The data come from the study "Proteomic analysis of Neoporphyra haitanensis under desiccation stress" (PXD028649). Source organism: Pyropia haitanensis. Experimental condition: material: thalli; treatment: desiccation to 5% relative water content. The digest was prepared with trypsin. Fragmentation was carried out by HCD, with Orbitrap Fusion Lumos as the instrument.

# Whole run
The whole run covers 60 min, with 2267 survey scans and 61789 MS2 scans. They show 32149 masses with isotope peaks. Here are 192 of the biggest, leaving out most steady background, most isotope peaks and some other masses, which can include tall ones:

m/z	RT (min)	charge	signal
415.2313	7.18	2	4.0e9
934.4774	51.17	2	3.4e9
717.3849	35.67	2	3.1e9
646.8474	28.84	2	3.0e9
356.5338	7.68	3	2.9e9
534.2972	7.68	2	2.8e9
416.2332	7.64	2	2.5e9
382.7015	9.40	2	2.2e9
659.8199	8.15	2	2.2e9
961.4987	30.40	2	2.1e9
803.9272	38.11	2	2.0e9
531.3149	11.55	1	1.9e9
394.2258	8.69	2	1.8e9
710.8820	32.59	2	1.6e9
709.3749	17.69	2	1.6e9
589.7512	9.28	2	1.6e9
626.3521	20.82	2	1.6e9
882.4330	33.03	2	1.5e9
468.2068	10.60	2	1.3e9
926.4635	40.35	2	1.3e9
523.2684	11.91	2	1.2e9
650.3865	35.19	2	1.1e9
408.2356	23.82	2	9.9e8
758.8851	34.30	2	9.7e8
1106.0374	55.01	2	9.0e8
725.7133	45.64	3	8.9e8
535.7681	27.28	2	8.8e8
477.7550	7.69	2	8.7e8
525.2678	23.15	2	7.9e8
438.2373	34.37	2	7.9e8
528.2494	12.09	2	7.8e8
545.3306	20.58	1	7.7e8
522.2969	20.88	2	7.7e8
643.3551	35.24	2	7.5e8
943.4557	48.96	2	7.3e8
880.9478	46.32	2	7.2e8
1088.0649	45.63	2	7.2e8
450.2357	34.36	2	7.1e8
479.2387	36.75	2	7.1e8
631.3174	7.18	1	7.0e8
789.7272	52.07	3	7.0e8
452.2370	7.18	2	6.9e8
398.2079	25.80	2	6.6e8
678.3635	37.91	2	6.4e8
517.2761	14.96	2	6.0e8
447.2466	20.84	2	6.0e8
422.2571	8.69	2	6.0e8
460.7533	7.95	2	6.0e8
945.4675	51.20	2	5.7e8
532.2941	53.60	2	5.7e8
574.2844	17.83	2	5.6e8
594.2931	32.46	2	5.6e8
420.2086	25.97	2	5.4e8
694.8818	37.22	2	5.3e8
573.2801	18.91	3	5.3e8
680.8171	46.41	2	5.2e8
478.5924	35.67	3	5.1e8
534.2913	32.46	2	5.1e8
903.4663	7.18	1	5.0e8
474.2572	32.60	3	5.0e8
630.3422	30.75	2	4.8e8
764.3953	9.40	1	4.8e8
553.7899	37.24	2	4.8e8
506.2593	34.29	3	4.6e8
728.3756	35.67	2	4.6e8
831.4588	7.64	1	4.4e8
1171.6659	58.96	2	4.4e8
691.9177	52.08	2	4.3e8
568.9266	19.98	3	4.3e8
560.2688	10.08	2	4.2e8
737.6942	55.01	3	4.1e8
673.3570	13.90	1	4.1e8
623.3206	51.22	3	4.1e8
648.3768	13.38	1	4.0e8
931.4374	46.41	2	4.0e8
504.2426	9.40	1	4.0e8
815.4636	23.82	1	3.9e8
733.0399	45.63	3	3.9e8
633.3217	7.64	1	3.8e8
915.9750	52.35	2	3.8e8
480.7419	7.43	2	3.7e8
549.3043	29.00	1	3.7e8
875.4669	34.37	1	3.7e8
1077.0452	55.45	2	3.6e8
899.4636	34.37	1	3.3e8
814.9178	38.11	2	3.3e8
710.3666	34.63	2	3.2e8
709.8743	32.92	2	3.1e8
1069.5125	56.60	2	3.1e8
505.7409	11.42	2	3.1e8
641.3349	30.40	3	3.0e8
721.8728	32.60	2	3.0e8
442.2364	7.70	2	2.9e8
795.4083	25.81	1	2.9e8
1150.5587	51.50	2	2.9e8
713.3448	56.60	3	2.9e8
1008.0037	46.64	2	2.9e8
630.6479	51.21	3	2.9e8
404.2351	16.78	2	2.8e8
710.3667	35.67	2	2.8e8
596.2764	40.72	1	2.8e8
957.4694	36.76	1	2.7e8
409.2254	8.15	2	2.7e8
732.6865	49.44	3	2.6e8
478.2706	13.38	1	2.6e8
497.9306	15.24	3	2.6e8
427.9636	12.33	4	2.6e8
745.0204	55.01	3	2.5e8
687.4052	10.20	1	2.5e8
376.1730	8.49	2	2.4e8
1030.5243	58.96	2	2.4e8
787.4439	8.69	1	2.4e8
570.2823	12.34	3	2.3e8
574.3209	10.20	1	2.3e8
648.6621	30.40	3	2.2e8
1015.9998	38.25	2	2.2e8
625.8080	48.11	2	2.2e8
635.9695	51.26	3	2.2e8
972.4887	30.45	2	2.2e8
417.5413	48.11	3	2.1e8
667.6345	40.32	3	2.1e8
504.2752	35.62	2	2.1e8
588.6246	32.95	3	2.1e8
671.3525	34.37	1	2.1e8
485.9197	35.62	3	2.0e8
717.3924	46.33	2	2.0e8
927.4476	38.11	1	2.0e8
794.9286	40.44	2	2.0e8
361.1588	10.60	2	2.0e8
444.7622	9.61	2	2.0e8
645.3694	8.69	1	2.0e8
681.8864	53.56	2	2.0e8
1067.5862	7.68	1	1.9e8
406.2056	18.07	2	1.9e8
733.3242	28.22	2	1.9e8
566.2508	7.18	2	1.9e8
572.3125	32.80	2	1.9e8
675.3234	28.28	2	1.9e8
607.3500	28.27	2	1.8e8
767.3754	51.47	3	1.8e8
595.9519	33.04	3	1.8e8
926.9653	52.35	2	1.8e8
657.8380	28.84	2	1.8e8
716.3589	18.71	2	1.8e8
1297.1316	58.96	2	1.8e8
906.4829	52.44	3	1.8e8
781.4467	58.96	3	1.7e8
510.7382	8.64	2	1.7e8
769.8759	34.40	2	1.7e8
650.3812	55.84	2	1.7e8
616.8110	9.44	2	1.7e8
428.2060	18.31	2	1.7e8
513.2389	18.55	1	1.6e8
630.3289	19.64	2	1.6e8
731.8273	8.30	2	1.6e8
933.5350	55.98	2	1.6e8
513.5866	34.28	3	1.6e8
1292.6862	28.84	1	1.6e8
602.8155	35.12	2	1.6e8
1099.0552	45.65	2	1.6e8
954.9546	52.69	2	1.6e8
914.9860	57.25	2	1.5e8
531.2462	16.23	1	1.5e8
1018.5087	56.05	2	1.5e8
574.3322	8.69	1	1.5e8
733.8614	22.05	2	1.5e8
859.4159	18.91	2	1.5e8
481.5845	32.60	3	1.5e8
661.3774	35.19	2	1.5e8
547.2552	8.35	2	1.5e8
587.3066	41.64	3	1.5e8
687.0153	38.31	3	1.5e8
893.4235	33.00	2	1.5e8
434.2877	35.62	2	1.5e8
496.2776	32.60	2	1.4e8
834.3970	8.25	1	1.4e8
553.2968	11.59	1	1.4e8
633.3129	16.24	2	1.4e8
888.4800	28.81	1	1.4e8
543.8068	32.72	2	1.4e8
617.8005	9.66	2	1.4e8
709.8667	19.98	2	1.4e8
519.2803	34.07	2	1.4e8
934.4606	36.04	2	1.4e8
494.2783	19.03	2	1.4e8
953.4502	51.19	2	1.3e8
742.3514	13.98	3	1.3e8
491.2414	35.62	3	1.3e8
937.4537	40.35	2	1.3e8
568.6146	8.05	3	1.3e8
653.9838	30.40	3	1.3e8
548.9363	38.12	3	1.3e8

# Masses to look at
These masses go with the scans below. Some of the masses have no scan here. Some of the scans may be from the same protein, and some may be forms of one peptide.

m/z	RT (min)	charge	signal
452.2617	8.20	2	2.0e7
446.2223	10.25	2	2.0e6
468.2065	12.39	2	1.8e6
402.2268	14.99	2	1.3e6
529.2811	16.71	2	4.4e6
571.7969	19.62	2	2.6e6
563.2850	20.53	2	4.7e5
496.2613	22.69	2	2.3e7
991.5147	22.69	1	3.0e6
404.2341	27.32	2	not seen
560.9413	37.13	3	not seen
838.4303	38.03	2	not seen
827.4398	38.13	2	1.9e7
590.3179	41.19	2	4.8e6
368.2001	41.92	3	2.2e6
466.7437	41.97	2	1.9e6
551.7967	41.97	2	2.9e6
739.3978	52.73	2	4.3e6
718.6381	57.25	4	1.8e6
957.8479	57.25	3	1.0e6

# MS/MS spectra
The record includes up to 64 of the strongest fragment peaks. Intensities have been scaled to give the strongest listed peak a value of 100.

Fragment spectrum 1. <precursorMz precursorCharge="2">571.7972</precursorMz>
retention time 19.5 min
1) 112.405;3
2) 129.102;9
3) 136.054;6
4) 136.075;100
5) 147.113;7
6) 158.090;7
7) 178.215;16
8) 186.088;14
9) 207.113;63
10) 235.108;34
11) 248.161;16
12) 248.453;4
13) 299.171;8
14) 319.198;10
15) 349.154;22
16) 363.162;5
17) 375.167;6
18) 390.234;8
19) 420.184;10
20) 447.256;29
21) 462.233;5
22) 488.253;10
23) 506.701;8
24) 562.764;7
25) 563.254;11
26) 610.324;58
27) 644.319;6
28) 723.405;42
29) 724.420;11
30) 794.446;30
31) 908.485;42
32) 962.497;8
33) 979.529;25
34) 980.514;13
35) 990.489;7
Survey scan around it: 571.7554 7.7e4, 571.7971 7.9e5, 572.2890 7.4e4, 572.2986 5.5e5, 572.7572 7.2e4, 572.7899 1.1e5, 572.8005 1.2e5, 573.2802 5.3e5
Top hit: YANALYGAATK - 0.99
Annotation:
  136.075 Y immonium
  207.113 a2
  610.324 y6
  908.485 y9
  723.405 y7
  235.108 b2
  794.446 y8
  447.256 y5
  979.529 y10
  349.154 b3
  248.161 y2
  186.088 int AN
  319.198 y3
  420.184 b4
  129.102 y1-H2O
  962.497 y10-NH3
  390.234 y4
  299.171 int NAL
  147.113 y1
  462.233 int NALY

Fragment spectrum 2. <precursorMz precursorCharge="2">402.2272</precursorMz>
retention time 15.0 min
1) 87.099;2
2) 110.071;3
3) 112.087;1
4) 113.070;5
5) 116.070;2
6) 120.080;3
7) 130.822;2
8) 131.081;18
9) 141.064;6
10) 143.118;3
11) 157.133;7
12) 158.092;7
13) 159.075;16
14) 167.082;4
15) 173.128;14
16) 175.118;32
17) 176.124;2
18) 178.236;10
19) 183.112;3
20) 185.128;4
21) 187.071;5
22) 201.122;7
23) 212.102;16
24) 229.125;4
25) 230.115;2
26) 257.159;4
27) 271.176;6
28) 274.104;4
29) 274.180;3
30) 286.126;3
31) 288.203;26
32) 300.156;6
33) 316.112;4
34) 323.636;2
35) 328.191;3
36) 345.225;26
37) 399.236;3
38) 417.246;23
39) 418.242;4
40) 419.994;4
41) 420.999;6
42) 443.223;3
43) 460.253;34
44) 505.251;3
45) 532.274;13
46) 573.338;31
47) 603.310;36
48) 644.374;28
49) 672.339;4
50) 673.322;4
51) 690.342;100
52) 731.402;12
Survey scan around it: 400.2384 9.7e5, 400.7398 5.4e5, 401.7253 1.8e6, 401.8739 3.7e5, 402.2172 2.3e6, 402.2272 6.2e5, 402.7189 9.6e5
Top hit: ASALDAVR isolated at M+1 - 0.99
Annotation:
  460.253 y4
  175.118 y1
  573.338 y5
  644.374 y6
  345.225 y3
  131.081 a2
  212.102 b3-H2O
  159.075 b2
  731.402 y7
  157.133 int AL-CO
  158.092 y1-NH3
  141.064 b2-H2O
  300.156 int ALD
  187.071 int DA
  257.159 y2-NH3
  185.128 int AL
  443.223 y4-NH3
  230.115 b3
  112.087 R-NH3 immonium

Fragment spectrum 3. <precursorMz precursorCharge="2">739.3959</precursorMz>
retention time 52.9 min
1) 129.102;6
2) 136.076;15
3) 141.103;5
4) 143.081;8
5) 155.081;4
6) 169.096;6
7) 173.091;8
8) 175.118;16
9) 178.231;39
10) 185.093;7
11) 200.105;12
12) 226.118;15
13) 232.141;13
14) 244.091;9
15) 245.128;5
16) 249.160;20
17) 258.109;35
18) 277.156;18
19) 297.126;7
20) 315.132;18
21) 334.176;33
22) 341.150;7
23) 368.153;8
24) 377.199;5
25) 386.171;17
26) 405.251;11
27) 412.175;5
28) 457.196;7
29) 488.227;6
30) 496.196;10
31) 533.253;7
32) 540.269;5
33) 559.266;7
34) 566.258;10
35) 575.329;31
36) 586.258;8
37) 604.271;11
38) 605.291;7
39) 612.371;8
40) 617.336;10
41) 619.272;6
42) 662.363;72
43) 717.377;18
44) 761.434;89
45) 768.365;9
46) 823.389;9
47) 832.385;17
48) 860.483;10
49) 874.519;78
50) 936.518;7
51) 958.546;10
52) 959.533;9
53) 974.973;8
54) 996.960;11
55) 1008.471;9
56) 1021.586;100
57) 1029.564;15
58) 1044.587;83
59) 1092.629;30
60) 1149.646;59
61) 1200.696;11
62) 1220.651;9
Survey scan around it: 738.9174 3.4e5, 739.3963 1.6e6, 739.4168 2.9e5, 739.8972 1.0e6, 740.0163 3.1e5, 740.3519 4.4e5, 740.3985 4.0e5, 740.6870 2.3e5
Top hit: AADAGAFLVSPFVGR - 0.99
Annotation:
  1021.586 y9
  761.434 y7
  874.519 y8
  662.363 y6
  1149.646 y11
  258.109 b3
  575.329 y5
  1092.629 y10
  315.132 int ADAG
  386.171 b5
  175.118 y1
  232.141 y2
  200.105 int AGA
  604.271 b7
  244.091 int DAG
  143.081 b2
  368.153 b5-H2O
  586.258 b7-H2O
  457.196 b6
  185.093 int SP
  245.128 int PF

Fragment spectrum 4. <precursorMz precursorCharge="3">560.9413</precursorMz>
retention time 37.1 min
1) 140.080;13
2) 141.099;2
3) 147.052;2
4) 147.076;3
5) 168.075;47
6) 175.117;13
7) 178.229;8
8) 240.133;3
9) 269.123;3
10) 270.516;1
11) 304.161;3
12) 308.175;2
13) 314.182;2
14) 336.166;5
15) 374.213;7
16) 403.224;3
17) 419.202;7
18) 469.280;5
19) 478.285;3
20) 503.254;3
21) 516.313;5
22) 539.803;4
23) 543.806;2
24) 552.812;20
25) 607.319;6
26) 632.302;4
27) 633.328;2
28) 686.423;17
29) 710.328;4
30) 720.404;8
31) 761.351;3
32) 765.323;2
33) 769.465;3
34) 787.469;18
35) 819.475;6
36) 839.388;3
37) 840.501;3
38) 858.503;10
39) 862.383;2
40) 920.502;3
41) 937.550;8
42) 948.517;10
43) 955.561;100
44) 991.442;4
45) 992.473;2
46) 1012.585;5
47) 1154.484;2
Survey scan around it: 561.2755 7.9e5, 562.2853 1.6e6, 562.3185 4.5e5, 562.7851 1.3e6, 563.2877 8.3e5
Top hit: GVGTVLYETEEEAQR - 0.90
Annotation:
  175.117 y1
  374.213 y3
  632.302 y5
  991.442 y8
  761.351 y6
  503.254 y4
  862.383 y7
  1154.484 y9

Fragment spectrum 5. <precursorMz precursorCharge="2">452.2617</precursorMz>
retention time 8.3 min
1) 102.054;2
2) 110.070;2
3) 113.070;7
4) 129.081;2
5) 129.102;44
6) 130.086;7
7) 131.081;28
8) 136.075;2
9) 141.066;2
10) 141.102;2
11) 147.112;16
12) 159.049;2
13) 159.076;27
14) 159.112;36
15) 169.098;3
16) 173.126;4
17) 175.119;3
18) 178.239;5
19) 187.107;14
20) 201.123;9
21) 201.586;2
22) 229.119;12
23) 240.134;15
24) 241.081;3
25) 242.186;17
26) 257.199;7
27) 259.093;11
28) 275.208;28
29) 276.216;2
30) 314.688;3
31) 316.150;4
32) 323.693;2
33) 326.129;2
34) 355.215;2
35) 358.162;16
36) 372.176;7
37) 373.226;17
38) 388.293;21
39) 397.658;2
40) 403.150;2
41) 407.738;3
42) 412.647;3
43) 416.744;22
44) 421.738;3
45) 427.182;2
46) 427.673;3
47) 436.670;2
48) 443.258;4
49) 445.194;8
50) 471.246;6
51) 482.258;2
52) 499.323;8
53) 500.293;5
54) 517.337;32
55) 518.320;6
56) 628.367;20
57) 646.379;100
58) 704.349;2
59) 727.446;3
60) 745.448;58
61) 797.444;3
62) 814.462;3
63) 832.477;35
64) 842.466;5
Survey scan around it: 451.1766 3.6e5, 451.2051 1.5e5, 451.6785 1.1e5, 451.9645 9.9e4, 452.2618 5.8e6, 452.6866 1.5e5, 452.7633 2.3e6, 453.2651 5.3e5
Top hit: ASVEELKK - 0.99
Annotation:
  646.379 y5
  745.448 y6
  129.102 y1-H2O
  159.112 int SV-CO
  832.477 y7
  517.337 y4
  275.208 y2
  131.081 a2
  159.076 b2
  416.744 y7++
  388.293 y3
  628.367 y5-H2O
  242.186 int LK
  373.226 y6++
  358.162 int VEE
  147.112 y1
  240.134 b3-H2O
  187.107 int SV
  229.119 int VE
  259.093 int EE
  201.123 int VE-CO
  445.194 int SVEE
  499.323 y4-H2O
  130.086 y1-NH3
  372.176 int EEL
  257.199 y2-H2O
  471.246 int VEEL
  443.258 precursor-H2O++
  316.150 int SVE
  314.688 y5-H2O++
  814.462 y7-H2O
  727.446 y6-H2O
  169.098 int SV-H2O
  407.738 y7-H2O++
  241.081 int EE-H2O
  323.693 y5++
  141.066 b2-H2O
  102.054 E immonium

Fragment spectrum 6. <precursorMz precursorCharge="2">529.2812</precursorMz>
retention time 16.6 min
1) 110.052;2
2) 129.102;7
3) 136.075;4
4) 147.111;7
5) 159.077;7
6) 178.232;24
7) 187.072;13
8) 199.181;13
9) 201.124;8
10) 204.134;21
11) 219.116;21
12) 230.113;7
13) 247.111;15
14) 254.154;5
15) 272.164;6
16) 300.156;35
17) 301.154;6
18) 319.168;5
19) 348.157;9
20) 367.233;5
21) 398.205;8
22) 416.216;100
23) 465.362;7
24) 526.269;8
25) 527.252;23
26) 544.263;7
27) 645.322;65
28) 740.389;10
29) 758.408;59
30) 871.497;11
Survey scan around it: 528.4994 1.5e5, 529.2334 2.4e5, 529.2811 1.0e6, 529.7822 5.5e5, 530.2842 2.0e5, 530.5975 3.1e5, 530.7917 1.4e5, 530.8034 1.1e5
Top hit: ADILTQPDGK - 0.99
Annotation:
  416.216 y4
  645.322 y6
  758.408 y7
  300.156 b3
  527.252 y5-NH3
  204.134 y2
  187.072 b2
  871.497 y8
  740.389 y7-H2O
  398.205 y4-H2O
  526.269 y5-H2O
  159.077 a2
  147.111 y1
  129.102 y1-H2O
  230.113 int TQ
  272.164 a3
  301.154 y3-H2O

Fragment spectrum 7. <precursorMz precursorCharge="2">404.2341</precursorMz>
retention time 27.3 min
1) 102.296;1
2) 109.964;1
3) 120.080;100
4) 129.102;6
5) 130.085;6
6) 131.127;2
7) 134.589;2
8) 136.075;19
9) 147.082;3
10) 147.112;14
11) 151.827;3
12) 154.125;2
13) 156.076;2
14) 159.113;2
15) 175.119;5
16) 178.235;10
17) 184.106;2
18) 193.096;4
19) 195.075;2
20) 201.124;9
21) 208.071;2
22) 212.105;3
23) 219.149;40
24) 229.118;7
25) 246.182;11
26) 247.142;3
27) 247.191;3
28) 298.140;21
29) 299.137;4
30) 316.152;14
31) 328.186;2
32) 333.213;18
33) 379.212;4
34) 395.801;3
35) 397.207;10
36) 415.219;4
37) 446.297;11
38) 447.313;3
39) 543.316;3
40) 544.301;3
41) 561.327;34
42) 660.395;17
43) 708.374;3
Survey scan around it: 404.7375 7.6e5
Top hit: FVDLSVK - 0.99
Annotation:
  120.080 F immonium
  219.149 a2
  561.327 y5
  298.140 int DLS-H2O
  333.213 y3
  660.395 y6
  147.112 y1
  316.152 int DLS
  446.297 y4
  246.182 y2
  201.124 int LS
  229.118 int DL
  129.102 y1-H2O
  130.085 y1-NH3
  415.219 int VDLS
  247.142 b2
  544.301 y5-NH3
  543.316 y5-H2O
  328.186 int VDL

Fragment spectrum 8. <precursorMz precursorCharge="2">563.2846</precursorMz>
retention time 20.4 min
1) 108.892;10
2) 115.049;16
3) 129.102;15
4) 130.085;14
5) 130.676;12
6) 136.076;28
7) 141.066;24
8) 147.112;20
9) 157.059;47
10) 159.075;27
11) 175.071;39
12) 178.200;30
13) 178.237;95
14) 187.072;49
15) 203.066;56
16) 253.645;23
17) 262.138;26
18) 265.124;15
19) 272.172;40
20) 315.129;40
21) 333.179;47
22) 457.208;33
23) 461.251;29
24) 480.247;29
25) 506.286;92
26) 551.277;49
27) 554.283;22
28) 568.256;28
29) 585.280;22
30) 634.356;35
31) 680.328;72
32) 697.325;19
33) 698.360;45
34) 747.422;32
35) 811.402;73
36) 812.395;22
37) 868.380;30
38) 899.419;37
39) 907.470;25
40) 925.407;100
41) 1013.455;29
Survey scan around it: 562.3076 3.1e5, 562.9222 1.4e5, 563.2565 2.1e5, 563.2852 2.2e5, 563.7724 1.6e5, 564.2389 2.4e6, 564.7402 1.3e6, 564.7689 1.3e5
Top hit: GEQLIQM(+15.99)YK - 0.99
Annotation:
  187.072 b2
  698.360 y5
  315.129 b3
  634.356 y5-CH4SO
  457.208 y3
  136.076 Y immonium
  159.075 a2
  585.280 y4
  554.283 precursor-H2O++
  147.112 y1
  129.102 y1-H2O
  130.085 y1-NH3

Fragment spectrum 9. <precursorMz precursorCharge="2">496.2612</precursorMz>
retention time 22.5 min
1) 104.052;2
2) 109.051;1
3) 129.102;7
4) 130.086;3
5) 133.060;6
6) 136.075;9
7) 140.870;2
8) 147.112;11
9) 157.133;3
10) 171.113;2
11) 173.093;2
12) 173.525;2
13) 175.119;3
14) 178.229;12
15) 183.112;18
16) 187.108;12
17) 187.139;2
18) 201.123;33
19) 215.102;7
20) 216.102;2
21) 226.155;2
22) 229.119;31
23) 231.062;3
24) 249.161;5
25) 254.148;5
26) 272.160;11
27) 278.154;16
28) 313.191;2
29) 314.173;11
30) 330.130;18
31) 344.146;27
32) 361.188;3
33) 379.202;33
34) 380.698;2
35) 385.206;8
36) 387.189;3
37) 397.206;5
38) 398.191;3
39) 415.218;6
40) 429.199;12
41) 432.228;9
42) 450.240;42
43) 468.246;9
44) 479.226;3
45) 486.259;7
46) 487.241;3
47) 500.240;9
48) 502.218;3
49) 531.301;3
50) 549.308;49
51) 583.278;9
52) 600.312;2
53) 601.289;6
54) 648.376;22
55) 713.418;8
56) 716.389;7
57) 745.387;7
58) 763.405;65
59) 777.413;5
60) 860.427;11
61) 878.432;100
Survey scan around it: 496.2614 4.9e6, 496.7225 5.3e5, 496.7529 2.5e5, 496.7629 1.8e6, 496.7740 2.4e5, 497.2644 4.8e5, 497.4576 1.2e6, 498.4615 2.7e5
Top hit: IDDVVATMK - 0.99
Annotation:
  878.432 y8
  763.405 y7
  549.308 y5
  450.240 y4
  379.202 y3
  201.123 a2
  229.119 b2
  344.146 b3
  648.376 y6
  330.130 int DDV
  278.154 y2
  429.199 int DDVV
  187.108 int DV-CO
  314.173 int DVV
  272.160 int VAT
  147.112 y1
  860.427 y8-H2O
  432.228 y4-H2O
  385.206 int DVVA
  215.102 int DV
  129.102 y1-H2O
  745.387 y7-H2O
  254.148 int VAT-H2O
  231.062 int DD
  531.301 y5-H2O
  130.086 y1-NH3
  361.188 y3-H2O
  173.093 int AT
  104.052 M immonium
  171.113 int VA

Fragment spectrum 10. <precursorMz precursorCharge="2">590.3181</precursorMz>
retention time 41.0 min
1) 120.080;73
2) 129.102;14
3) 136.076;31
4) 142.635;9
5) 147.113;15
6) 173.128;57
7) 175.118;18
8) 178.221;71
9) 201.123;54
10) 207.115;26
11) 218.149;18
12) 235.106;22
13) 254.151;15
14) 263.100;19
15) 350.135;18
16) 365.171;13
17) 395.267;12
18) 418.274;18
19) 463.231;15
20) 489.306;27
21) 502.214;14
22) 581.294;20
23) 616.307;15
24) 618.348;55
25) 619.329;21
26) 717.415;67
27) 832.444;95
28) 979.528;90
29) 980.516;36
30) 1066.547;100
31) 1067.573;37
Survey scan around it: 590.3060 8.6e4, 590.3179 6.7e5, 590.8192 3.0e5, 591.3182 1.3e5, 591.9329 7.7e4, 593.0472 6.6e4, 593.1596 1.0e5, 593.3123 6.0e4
Top hit: LSFDVE(+14.02)GSIAK - 0.30
Annotation:
  1066.547 y10
  832.444 y8
  979.528 y9
  120.080 F immonium
  717.415 y7
  173.128 a2
  618.348 y6
  201.123 b2
  207.115 int SF-CO
  235.106 int SF
  218.149 y2
  350.135 int SFD
  418.274 y4
  147.113 y1
  129.102 y1-H2O

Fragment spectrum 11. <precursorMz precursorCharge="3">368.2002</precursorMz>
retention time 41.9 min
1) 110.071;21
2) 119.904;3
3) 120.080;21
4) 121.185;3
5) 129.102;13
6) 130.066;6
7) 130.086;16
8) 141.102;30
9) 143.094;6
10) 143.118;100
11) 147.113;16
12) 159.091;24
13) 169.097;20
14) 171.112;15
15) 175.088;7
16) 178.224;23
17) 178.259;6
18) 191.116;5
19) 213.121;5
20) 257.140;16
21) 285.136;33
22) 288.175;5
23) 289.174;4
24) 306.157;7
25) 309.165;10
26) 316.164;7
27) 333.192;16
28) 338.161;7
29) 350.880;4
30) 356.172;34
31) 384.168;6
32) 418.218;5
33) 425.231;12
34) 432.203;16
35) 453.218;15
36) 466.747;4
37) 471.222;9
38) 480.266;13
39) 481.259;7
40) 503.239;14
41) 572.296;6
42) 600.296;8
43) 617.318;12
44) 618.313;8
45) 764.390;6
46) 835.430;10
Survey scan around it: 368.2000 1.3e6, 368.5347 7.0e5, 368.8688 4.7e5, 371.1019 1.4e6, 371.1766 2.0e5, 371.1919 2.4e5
Top hit: AVPAFHFWK - 0.99
Annotation:
  143.118 a2
  356.172 int AFH
  285.136 int FH
  141.102 int PA-CO
  159.091 W immonium
  110.071 H immonium
  120.080 F immonium
  169.097 int PA
  257.140 int FH-CO
  147.113 y1
  333.192 y2
  130.086 y1-NH3
  432.203 int FHF
  171.112 b2
  503.239 int AFHF
  480.266 y3
  129.102 y1-H2O
  617.318 y4
  835.430 y6
  309.165 y4++
  600.296 y4-NH3
  316.164 y2-NH3
  764.390 y5
  418.218 y6++
  466.747 y7++

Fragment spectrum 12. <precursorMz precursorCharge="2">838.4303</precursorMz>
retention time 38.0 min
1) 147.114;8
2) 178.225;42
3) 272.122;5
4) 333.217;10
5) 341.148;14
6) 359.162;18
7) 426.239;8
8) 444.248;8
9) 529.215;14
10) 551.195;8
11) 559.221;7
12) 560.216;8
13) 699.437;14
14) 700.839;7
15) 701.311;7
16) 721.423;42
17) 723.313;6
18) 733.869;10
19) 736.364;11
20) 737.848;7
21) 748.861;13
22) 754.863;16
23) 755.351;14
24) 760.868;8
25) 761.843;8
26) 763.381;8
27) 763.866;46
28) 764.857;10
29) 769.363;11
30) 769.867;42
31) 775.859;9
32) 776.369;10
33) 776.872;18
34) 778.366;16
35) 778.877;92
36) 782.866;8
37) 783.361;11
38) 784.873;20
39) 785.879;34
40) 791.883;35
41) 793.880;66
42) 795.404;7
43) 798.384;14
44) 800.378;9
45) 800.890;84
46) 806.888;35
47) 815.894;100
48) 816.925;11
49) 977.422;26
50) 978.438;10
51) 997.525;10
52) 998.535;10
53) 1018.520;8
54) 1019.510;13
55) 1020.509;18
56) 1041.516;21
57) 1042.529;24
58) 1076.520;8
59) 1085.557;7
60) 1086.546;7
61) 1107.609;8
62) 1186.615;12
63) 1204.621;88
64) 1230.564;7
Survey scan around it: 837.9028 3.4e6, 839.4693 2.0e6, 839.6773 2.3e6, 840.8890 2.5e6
Top hit: GVDSIPAAEDPGVLSVK with a sodium ion in place of a proton (+21.982 Da) (unlocalised) - 0.40
Annotation:
  1204.621 y12
  977.422 b10
  359.162 b4
  341.148 b4-H2O
  699.437 y7
  1019.510 y10-NH3
  1186.615 y12-H2O
  333.217 y3
  1018.520 y10-H2O
  147.114 y1
  1230.564 b13
  272.122 b3

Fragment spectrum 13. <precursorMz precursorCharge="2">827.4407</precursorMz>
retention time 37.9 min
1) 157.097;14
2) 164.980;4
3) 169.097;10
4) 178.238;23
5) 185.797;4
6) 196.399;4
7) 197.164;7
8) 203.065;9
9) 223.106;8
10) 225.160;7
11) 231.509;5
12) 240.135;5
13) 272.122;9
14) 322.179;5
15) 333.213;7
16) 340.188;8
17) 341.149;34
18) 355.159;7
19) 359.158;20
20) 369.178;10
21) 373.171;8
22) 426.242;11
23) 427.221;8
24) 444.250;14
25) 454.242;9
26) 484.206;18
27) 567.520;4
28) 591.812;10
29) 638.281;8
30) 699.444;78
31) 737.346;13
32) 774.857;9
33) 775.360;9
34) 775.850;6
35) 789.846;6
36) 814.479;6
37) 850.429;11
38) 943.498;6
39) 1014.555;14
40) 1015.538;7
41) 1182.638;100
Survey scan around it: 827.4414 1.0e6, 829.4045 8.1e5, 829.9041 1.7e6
Top hit: GVDSIPAAEDPGVLSVK - 0.99
Annotation:
  1182.638 y12
  699.444 y7
  341.149 b4-H2O
  359.158 b4
  484.206 int PAAED
  1014.555 y10
  157.097 b2
  369.178 int PAAE
  169.097 int PA
  591.812 y12++
  203.065 int DS
  272.122 b3
  333.213 y3
  814.479 y8
  943.498 y9
  240.135 int PAA

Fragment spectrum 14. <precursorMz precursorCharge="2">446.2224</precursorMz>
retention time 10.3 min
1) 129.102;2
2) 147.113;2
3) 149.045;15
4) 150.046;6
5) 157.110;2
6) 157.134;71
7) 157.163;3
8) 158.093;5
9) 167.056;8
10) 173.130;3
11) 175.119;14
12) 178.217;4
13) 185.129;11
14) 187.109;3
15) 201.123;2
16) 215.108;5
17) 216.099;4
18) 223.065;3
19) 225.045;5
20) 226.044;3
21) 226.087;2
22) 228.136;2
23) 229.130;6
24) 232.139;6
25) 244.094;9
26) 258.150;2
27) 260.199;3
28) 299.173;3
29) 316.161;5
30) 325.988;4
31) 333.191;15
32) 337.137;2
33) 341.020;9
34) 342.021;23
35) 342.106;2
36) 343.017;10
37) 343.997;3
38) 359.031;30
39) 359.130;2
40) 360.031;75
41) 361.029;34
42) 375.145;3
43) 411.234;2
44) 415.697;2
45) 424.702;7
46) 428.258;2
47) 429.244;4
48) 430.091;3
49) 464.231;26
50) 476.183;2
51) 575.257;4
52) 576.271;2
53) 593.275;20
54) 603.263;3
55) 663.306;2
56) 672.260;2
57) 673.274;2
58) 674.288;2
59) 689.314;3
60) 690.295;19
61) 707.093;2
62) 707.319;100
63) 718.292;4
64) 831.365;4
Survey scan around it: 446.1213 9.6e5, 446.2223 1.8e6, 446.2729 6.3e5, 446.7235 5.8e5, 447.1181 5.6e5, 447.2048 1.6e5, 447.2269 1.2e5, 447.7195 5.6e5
Top hit: AINEMTGR - 0.99
Annotation:
  707.319 y6
  157.134 a2
  464.231 y4
  593.275 y5
  690.295 y6-NH3
  333.191 y3
  175.119 y1
  185.129 b2
  244.094 int NE
  232.139 y2
  316.161 y3-NH3
  158.093 y1-NH3
  216.099 int NE-CO
  575.257 y5-H2O
  689.314 y6-H2O
  299.173 b3
  228.136 int IN
  157.110 y1-H2O
  476.183 int NEMT

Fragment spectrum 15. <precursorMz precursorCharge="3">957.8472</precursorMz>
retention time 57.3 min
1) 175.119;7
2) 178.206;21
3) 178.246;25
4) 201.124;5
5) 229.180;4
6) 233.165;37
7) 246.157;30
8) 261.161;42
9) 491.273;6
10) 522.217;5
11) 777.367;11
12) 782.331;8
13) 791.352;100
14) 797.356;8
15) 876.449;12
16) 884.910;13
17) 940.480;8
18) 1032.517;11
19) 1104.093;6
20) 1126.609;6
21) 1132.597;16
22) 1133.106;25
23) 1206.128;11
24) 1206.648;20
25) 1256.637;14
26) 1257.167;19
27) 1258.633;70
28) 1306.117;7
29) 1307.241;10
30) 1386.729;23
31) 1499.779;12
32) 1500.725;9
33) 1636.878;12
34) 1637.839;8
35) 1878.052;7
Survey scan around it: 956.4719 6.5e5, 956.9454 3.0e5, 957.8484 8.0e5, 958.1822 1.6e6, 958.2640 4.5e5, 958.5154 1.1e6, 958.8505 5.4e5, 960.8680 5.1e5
Top hit: LFVTFGSEILQHLKPEGVVSTEVDAR - 0.99
Annotation:
  1258.633 y12
  261.161 b2
  233.165 a2
  246.157 y2
  1133.106 b21-H2O++
  1386.729 y13
  1206.648 b22++
  1132.597 y21++
  1256.637 y23++
  876.449 y8
  1499.779 y14
  1636.878 y15
  1032.517 y10
  1206.128 y22++
  777.367 y7
  175.119 y1
  1104.093 y20++
  201.124 int VT

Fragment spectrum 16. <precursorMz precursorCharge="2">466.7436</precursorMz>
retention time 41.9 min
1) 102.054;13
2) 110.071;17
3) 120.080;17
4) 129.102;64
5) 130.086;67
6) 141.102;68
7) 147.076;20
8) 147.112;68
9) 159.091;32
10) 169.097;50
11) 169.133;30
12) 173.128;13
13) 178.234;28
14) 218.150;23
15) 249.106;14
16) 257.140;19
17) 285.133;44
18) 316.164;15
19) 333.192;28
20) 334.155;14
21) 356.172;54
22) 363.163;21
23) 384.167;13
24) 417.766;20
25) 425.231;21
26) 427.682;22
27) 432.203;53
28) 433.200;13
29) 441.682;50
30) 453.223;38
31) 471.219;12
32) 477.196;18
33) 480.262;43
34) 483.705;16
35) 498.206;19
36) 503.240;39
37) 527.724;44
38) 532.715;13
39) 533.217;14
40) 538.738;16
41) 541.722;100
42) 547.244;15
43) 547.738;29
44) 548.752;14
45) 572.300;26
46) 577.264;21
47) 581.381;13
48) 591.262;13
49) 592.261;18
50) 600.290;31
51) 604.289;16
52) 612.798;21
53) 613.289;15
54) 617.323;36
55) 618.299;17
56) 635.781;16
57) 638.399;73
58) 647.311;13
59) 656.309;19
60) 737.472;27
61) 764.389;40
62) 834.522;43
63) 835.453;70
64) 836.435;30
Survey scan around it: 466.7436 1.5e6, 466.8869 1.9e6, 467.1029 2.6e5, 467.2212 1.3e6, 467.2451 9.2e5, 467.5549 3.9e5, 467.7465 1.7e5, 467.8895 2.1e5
Relative to scan 11, the neutral mass is about 170.11 Da lighter. Recurring here: scan 11's y1, y2, y3, y4 and y5.
Top hit: PAFHFWK - 0.95
Annotation:
  141.102 a2
  147.112 y1
  130.086 y1-NH3
  129.102 y1-H2O
  356.172 int AFH
  432.203 int FHF
  169.097 b2
  480.262 y3
  764.389 y5
  503.240 int AFHF
  453.223 b4
  617.323 y4
  159.091 W immonium
  600.290 b5
  333.192 y2
  572.300 a5
  425.231 a4
  110.071 H immonium
  120.080 F immonium
  316.164 b3

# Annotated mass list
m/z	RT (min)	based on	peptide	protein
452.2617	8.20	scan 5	ASVEELKK	Uncharacterized protein (A0ACC3C727)
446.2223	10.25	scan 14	AINEMTGR	Uncharacterized protein (A0ACC3BUY1)
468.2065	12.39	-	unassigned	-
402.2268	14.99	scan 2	ASALDAVR isolated at M+1	Uncharacterized protein (A0ACC3BNW6)
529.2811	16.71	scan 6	ADILTQPDGK	Uncharacterized protein (A0ACC3BUY1)
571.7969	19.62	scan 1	YANALYGAATK	Uncharacterized protein (A0ACC3BNW6)
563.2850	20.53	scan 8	GEQLIQM(+15.99)YK	Uncharacterized protein (A0ACC3BYP7)
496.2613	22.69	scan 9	IDDVVATMK	Uncharacterized protein (A0ACC3BUM6)
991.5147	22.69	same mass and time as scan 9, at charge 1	IDDVVATMK	Uncharacterized protein (A0ACC3BUM6)
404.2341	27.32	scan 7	FVDLSVK	Uncharacterized protein (A0ACC3BNW6)
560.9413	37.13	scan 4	GVGTVLYETEEEAQR	Uncharacterized protein (A0ACC3BUY1)
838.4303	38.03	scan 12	GVDSIPAAEDPGVLSVK + a sodium ion in place of a proton (+21.982 Da) (site open) (only a guess)	Uncharacterized protein (A0ACC3BYP7), if the peptide is right
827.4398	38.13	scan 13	GVDSIPAAEDPGVLSVK	Uncharacterized protein (A0ACC3BYP7)
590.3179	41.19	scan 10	LSFDVE(+14.02)GSIAK (only a guess)	Uncharacterized protein (A0ACC3BYP7), if the peptide is right
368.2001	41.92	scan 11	AVPAFHFWK	Uncharacterized protein (A0ACC3BUM6)
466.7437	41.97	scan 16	PAFHFWK	Uncharacterized protein (A0ACC3BUM6)
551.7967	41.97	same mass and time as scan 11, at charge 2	AVPAFHFWK	Uncharacterized protein (A0ACC3BUM6)
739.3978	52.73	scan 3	AADAGAFLVSPFVGR	Uncharacterized protein (A0ACC3BYP7)
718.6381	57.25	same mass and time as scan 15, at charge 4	LFVTFGSEILQHLKPEGVVSTEVDAR	Uncharacterized protein (A0ACC3BYP7)
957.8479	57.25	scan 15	LFVTFGSEILQHLKPEGVVSTEVDAR	Uncharacterized protein (A0ACC3BYP7)

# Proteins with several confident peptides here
- Scans 1, 2 and 7: 3 peptides of Uncharacterized protein (I4F81_002278, A0ACC3BNW6, Pyropia yezoensis). These scans cover residues 12-30 and 168-174 of its 190 residues.
- Scans 3, 8, 13 and 15: 4 peptides of Uncharacterized protein (I4F81_005393, A0ACC3BYP7, Pyropia yezoensis). These scans cover residues 129-154, 166-174, 221-235 and 245-261 of its 373 residues. Scans 10 and 12 may belong here too.
- Scans 4, 6 and 14: 3 peptides of Uncharacterized protein (I4F81_004293, A0ACC3BUY1, Pyropia yezoensis). These scans cover residues 222-231 and 234-256 of its 272 residues.
- Scans 9, 11 and 16: 3 peptides of Uncharacterized protein (I4F81_004241, A0ACC3BUM6, Pyropia yezoensis). These scans cover residues 117-125 and 138-146 of its 149 residues.